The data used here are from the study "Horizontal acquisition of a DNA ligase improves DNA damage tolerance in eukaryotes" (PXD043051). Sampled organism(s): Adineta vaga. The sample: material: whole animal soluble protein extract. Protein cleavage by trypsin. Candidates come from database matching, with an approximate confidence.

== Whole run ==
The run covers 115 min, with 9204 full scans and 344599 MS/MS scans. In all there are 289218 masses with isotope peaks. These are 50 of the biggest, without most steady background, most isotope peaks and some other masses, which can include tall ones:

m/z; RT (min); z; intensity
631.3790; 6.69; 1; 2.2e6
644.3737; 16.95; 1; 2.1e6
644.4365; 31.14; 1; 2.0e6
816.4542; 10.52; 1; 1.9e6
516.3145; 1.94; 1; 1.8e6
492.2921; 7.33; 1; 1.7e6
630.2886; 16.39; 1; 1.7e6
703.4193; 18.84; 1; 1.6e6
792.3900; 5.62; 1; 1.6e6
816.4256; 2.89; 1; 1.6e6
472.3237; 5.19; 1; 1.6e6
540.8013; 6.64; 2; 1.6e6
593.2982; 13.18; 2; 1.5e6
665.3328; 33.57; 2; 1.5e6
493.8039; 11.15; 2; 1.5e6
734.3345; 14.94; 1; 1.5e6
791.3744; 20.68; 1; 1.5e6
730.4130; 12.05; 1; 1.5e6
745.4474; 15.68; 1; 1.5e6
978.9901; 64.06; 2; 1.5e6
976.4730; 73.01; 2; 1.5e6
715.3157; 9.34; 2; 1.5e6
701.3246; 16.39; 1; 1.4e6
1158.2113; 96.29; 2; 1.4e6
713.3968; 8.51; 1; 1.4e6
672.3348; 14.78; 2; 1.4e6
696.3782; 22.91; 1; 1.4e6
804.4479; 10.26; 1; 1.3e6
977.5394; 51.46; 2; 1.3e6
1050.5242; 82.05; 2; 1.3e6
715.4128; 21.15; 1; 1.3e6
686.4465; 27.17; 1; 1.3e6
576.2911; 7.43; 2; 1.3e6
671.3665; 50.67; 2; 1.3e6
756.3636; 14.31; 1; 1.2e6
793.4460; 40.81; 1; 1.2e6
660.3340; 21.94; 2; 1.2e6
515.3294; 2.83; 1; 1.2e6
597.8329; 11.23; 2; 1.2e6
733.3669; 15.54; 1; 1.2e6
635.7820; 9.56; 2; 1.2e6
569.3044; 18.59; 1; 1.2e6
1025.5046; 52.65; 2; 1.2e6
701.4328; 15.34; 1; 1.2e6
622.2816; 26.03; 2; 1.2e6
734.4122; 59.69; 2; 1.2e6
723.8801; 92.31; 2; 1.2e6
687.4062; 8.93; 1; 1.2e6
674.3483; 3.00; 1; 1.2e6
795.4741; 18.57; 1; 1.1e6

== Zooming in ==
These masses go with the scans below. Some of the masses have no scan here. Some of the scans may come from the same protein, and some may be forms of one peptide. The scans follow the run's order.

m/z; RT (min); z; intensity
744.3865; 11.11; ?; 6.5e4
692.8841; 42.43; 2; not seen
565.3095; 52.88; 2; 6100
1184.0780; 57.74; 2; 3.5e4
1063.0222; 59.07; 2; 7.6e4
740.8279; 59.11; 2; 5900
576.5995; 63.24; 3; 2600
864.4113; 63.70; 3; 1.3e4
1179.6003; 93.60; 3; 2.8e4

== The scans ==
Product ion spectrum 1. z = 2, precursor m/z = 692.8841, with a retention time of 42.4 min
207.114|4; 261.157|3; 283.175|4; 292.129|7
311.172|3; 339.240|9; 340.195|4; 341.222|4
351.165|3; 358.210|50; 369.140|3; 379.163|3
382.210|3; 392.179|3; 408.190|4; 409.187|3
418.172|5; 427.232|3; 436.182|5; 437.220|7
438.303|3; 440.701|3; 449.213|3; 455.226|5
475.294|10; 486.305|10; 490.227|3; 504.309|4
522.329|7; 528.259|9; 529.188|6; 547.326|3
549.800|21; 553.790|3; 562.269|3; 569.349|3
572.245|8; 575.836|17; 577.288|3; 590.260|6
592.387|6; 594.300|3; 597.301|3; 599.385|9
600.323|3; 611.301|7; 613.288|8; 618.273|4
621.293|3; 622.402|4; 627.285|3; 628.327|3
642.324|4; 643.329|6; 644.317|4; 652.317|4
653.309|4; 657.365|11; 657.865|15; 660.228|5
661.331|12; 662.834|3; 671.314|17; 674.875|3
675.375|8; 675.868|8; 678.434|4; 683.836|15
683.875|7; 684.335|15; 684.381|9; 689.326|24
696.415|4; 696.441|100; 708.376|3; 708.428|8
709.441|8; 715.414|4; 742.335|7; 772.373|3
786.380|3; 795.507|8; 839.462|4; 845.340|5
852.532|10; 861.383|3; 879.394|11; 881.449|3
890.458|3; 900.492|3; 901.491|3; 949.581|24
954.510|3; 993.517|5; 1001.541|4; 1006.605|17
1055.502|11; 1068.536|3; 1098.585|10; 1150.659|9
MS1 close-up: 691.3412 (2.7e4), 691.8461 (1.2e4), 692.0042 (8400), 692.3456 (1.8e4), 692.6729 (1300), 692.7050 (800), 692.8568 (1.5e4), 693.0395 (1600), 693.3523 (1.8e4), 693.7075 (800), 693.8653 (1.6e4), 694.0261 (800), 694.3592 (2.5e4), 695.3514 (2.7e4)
Fragment assignments: nothing assigned
Top hit: unassigned

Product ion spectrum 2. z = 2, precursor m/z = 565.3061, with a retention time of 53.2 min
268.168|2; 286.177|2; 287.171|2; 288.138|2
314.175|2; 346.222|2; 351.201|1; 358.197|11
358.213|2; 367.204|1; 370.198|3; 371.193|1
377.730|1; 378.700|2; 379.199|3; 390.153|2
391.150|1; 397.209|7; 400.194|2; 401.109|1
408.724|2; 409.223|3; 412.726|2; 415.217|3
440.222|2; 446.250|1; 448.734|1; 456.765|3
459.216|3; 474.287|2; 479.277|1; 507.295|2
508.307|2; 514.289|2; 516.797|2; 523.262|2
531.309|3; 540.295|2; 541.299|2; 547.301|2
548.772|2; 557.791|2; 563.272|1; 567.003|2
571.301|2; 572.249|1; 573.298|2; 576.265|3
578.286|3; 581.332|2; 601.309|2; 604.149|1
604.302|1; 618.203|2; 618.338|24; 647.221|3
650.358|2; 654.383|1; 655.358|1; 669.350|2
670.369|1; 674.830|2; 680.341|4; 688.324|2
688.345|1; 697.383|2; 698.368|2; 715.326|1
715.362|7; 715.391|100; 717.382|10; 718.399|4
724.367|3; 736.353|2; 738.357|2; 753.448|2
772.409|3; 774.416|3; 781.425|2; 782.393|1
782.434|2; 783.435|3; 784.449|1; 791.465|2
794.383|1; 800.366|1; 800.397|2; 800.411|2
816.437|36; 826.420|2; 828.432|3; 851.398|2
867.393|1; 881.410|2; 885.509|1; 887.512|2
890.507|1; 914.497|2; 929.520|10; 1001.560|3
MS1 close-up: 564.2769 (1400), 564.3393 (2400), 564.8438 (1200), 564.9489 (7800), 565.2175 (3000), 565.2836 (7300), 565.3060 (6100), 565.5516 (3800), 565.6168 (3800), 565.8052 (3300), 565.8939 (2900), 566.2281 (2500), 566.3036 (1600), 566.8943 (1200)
Fragment assignments: y6 (715.391); y7 (816.437); y5 (618.338); y6++ (358.197); y8 (929.520); b4-H2O (397.209); b4 (415.217); y4 (531.309); b3 (314.175); y7++ (408.724); y3 (474.287); y6-H2O (697.383); y6-NH3 (698.368); a3 (286.177); y5-NH3 (601.309)
Top hit: EALTPSGWLR
Probability: 99%

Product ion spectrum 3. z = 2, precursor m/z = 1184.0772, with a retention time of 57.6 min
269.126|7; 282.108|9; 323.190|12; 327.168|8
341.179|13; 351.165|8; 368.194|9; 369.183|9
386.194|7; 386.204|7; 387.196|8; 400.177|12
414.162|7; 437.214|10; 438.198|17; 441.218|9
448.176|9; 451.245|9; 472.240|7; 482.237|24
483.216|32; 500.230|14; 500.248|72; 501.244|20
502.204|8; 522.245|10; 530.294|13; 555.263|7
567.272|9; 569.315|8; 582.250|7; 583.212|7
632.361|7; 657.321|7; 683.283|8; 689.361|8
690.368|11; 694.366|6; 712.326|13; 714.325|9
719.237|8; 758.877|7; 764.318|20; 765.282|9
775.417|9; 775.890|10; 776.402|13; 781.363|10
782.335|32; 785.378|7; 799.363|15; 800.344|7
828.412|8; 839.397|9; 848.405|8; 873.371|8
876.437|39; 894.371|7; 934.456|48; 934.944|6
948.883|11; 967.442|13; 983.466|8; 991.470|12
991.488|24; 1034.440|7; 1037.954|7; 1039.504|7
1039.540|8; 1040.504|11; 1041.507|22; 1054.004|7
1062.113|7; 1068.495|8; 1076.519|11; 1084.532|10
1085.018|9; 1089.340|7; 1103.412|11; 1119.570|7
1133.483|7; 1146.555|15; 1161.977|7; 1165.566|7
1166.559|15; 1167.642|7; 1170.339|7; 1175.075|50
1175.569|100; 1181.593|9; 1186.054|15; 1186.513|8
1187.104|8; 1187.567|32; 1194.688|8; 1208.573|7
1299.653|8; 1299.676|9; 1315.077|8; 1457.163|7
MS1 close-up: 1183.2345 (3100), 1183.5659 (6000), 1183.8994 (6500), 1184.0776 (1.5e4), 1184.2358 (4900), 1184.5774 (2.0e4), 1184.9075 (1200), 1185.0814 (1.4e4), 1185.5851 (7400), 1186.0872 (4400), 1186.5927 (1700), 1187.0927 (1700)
Fragment assignments: nothing assigned
Top hit: unassigned

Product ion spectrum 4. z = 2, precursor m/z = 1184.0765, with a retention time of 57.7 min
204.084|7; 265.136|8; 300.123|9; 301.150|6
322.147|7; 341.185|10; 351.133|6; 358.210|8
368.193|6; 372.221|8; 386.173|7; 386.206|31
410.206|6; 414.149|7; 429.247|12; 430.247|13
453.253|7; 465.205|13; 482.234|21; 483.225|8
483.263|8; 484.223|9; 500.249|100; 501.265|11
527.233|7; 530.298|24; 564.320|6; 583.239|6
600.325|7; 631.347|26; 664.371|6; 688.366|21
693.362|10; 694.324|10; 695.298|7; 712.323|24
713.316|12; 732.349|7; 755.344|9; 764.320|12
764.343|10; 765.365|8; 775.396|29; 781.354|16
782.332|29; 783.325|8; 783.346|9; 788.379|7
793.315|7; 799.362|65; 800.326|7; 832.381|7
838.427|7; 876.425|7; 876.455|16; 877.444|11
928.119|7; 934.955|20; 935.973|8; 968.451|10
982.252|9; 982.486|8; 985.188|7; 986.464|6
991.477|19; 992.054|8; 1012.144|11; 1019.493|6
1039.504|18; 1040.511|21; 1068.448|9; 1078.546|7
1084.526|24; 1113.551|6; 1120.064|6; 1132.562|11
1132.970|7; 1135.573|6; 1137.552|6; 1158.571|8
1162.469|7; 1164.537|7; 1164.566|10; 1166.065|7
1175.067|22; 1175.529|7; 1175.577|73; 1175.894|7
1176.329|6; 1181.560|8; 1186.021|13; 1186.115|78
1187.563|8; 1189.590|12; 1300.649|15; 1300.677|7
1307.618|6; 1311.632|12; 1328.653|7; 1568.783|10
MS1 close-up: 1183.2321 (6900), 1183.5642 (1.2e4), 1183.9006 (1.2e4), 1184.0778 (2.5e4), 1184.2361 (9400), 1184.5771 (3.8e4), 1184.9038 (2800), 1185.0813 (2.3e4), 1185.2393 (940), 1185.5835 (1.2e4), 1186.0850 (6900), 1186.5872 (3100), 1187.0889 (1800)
Fragment assignments: nothing assigned
Top hit: no peptide assigned

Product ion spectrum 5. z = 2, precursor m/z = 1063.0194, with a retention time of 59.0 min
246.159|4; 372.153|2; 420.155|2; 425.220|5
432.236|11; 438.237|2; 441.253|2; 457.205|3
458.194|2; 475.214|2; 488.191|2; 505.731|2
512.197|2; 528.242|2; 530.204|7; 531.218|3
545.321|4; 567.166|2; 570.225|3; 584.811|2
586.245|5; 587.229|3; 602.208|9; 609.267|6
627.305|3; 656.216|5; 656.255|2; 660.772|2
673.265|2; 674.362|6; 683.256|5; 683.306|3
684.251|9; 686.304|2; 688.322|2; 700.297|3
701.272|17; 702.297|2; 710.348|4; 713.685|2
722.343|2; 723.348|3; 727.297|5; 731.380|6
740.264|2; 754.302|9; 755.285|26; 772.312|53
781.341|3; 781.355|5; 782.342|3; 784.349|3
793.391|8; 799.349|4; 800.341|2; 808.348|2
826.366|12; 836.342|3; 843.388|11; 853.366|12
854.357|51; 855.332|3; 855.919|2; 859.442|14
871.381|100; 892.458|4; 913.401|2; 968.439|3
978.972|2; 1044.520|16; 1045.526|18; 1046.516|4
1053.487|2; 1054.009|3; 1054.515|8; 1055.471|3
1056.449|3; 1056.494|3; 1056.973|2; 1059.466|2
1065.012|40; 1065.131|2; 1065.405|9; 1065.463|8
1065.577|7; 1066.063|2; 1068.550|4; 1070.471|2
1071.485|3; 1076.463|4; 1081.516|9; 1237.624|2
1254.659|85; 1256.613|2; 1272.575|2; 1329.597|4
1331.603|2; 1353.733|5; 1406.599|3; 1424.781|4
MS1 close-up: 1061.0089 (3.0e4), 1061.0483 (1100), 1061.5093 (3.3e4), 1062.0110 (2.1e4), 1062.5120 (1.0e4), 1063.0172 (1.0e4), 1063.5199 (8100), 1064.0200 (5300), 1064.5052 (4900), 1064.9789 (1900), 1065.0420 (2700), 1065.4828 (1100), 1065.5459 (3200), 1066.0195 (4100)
Fragment assignments: y9 (1045.526); y7 (859.442); b9-NH3 (853.366); y3 (432.236); b8-NH3 (754.302); precursor-NH3++ (1054.515); y6 (731.380); y5 (674.362); b6 (586.245); b7-NH3 (683.256); y4 (545.321); y2 (246.159); b7 (700.297); precursor-H2O++ (1054.009); y11-H2O (1237.624); b5-NH3 (512.197); y16++ (855.919)
Top hit: VADENGNAVPIGEQGEIWAR
Probability: 90%

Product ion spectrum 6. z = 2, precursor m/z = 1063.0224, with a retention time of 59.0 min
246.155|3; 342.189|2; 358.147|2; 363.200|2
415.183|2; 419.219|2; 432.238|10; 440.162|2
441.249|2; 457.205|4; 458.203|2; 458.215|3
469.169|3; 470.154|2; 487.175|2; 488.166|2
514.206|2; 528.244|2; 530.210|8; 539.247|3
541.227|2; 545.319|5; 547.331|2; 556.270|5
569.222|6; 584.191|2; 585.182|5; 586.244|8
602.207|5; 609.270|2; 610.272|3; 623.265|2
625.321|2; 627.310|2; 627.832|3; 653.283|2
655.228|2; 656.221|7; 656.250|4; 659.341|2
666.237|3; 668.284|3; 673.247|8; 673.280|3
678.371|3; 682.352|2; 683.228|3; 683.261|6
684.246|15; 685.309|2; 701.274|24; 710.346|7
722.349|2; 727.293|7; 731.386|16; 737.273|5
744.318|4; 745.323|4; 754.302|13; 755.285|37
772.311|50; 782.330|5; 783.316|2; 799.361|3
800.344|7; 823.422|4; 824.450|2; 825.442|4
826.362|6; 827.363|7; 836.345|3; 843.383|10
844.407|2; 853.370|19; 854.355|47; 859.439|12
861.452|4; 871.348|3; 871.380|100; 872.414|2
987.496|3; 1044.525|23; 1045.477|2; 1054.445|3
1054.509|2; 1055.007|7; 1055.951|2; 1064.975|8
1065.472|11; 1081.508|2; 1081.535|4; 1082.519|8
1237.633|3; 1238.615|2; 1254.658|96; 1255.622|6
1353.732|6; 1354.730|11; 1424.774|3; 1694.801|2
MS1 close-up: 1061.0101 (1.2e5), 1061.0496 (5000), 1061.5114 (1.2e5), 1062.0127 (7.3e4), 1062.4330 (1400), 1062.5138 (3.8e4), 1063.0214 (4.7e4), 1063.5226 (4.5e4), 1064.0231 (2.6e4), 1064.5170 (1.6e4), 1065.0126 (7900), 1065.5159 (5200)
Fragment assignments: y11 (1254.658); y9 (1044.525); b9-NH3 (853.370); y6 (731.386); b8-NH3 (754.302); y7 (859.439); y12 13C (1354.730); y3 (432.238); b6 (586.244); b6-NH3 (569.222); b7-NH3 (683.261); y12 (1353.732); y4 (545.319); y2 (246.155); y13 (1424.774); y8 (987.496); y11-NH3 (1237.633); y11++ (627.832); b4 (415.183)
Top hit: VADENGNAVPIGQQGEIWAR isolated at M+1
Probability: 90%

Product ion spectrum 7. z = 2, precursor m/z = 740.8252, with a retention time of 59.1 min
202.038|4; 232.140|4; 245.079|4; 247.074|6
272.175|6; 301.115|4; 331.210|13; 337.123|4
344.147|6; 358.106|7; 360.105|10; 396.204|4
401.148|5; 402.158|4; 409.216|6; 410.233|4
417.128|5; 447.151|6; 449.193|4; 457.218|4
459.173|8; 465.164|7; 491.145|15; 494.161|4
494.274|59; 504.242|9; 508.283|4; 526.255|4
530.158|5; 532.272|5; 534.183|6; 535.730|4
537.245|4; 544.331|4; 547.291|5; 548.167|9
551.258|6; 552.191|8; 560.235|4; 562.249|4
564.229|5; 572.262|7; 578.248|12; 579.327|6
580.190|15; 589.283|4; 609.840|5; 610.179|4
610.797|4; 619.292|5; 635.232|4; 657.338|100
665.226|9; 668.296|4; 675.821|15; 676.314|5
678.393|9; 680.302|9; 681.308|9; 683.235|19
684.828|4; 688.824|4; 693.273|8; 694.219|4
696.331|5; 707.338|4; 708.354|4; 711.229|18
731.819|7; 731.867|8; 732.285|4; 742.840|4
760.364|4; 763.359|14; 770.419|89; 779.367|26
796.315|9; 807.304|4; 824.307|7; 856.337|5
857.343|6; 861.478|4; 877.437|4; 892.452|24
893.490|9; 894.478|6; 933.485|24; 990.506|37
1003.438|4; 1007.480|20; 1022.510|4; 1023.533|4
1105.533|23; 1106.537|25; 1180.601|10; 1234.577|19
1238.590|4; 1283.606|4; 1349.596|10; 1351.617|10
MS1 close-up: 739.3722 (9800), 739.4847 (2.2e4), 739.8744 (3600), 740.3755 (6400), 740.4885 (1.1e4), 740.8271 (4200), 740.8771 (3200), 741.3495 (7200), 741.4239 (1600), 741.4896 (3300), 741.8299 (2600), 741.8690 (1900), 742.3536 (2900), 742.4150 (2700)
Fragment assignments: y5 (657.338); y6 (770.419); y4 (494.274); y8 (990.506); y9 13C (1106.537); y7 (933.485); y9 (1105.533); a6 (683.235); y10 (1234.577); b6 (711.229); b4 (491.145); y3 (331.210); y11 (1349.596); internal DED (360.105); a7 (796.315); b5 (548.167); b3-H2O (358.106); b7 (824.307); internal EDGY (465.164); precursor-H2O++ (731.819); b2 (247.074); internal DEDG (417.128); b5-H2O (530.158); y2 (232.140); internal DE (245.079)
Top hit: MDEDGYLYYVGR
Probability: 99%

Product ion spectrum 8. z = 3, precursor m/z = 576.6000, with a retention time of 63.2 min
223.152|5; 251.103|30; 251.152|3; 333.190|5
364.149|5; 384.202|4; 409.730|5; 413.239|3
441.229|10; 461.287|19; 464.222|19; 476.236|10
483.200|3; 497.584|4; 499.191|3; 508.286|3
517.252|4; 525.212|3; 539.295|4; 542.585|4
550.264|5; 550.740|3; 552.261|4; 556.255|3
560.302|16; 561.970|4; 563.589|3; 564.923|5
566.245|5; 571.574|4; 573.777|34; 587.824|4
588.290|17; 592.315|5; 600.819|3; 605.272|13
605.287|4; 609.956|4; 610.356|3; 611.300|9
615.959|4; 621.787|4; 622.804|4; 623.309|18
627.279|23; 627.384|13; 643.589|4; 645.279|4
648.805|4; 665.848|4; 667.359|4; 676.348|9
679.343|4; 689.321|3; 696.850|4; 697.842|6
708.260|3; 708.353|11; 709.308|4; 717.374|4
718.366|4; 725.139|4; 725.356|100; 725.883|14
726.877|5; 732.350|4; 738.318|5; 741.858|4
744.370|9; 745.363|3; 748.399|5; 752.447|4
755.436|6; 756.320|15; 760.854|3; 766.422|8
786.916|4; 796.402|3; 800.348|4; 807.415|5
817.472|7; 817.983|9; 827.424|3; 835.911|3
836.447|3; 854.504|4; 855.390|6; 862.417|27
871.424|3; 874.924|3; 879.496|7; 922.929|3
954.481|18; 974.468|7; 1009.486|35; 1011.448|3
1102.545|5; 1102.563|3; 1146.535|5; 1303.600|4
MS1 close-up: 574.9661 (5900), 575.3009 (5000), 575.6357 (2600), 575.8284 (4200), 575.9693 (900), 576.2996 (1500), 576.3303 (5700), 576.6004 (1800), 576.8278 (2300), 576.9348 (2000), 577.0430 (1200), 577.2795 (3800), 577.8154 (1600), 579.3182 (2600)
Fragment assignments: y13++ (725.356); y9 (1009.486); y10++ (573.777); a2 (251.103); y8 (862.417); y11++ (623.309); y4 (476.236); y10 (1146.535); y6 (718.366); internal FVH (384.202); y12++ (696.850)
Top hit: DYGFVHFGSIEEAEK
Probability: 99%

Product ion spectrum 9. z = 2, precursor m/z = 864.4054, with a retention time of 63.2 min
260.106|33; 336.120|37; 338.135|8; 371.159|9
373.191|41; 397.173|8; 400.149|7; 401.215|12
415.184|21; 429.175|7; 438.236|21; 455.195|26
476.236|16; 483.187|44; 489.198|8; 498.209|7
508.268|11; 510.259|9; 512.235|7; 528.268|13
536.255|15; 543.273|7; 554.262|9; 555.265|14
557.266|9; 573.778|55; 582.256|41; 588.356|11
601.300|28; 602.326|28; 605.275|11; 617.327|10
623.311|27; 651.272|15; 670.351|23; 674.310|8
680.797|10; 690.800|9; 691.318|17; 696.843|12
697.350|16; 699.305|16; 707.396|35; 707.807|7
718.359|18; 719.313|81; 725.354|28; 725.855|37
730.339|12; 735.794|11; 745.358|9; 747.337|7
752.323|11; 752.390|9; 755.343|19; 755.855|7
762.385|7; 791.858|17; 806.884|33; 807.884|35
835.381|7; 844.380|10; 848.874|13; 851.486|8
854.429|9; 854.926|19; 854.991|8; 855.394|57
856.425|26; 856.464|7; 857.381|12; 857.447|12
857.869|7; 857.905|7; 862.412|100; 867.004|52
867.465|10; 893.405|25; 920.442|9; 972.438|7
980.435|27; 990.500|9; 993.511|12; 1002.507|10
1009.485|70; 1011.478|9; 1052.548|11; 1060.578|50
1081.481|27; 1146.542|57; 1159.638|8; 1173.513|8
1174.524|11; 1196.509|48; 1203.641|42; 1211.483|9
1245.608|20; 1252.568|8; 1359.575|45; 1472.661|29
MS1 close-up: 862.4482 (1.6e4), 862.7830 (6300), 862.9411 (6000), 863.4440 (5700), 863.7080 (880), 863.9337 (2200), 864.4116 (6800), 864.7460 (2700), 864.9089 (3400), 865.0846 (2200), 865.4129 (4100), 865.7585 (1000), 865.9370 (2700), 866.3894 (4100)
The same neutral mass as scan 8, at another charge and at about the same time. Shared peaks include that scan's y6, y8, y9, y10, y10++, y11++, y12++ and y13++.
Fragment assignments: y8 (862.412); b6 (719.313); y9 (1009.485); precursor-H2O++ (855.394); y10 (1146.542); y10++ (573.778); b4 (483.187); b5 (582.256); y13++ 13C (725.855); b3 (336.120); y14++ (806.884); y13++ (725.354); y11++ (623.311); a4 (455.195); y11 (1245.608); y6 (718.359); a6 (691.318); y12++ 13C (697.350); y4 (476.236); y12++ (696.843); y5 (605.275); a5 (554.262); b11 (1252.568)
Top hit: DYGFVHFGSIEEAEK
Probability: 99%

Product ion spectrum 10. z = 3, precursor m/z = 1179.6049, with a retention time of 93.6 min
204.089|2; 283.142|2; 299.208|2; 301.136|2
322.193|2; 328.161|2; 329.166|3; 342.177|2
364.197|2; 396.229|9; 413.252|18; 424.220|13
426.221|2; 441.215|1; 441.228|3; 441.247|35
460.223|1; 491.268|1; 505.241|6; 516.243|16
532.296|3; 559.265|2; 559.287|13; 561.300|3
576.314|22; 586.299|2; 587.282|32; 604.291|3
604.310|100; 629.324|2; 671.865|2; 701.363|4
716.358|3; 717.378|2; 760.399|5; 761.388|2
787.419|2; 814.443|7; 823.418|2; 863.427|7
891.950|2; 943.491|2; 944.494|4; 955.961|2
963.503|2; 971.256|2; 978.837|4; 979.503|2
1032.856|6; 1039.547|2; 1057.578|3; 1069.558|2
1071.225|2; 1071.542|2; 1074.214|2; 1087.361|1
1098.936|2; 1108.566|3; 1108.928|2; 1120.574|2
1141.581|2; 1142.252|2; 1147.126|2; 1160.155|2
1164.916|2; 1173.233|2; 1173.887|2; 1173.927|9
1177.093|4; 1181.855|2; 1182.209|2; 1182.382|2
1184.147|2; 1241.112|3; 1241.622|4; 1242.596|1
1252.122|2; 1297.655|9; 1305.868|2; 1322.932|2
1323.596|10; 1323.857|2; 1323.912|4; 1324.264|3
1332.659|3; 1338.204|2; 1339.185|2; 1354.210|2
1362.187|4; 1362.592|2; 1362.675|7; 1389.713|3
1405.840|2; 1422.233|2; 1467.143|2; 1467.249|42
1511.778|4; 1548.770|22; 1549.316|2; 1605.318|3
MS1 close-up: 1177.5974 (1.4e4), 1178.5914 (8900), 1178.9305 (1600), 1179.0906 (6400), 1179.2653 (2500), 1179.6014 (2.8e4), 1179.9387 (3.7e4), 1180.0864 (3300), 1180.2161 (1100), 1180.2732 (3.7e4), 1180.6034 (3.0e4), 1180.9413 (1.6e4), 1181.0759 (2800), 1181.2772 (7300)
Fragment assignments: y4 (516.243); y23++ (1297.655); precursor-NH3+++ (1173.927); b8 (814.443); y7 (863.427); y22++ 13C (1241.622); y8-H2O (944.494); y24++ (1362.187); y6 (716.358); y22++ (1241.112); b10-NH3 (1039.547); b4 (342.177); y5 (629.324); b9 (943.491); y30+++ (1141.581); y17++ (955.961)
Top hit: GGINIYPVEIENTLIEHPSVAEAQVFSIPDER
Probability: 90%

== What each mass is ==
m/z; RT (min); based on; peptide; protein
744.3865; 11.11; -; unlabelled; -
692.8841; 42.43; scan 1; unlabelled; -
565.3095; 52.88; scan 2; EALTPSGWLR; Medium-chain acyl-CoA ligase ACSF2, mitochondrial (A0A814A2P5)
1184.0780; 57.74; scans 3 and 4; unlabelled; -
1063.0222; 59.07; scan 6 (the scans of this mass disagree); VADENGNAVPIGQQGEIWAR isolated at M+1; -
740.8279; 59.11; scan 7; MDEDGYLYYVGR; Medium-chain acyl-CoA ligase ACSF2, mitochondrial (A0A814A2P5)
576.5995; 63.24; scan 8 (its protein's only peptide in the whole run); DYGFVHFGSIEEAEK; RRM domain-containing protein (A0A813XID9) (rests on one peptide)
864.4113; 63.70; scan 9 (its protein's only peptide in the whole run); DYGFVHFGSIEEAEK; RRM domain-containing protein (A0A813XID9) (rests on one peptide)
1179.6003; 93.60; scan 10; GGINIYPVEIENTLIEHPSVAEAQVFSIPDER; Medium-chain acyl-CoA ligase ACSF2, mitochondrial (A0A814A2P5)

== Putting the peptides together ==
- Scans 2, 5, 7 and 10: 4 peptides of Medium-chain acyl-CoA ligase ACSF2, mitochondrial (EDS130_LOCUS10114, A0A814A2P5, Adineta ricciae). These scans cover residues 424-443, 460-469, 843-854 and 862-893 of its 967 residues. 1 of the peptides could also come from a close relative.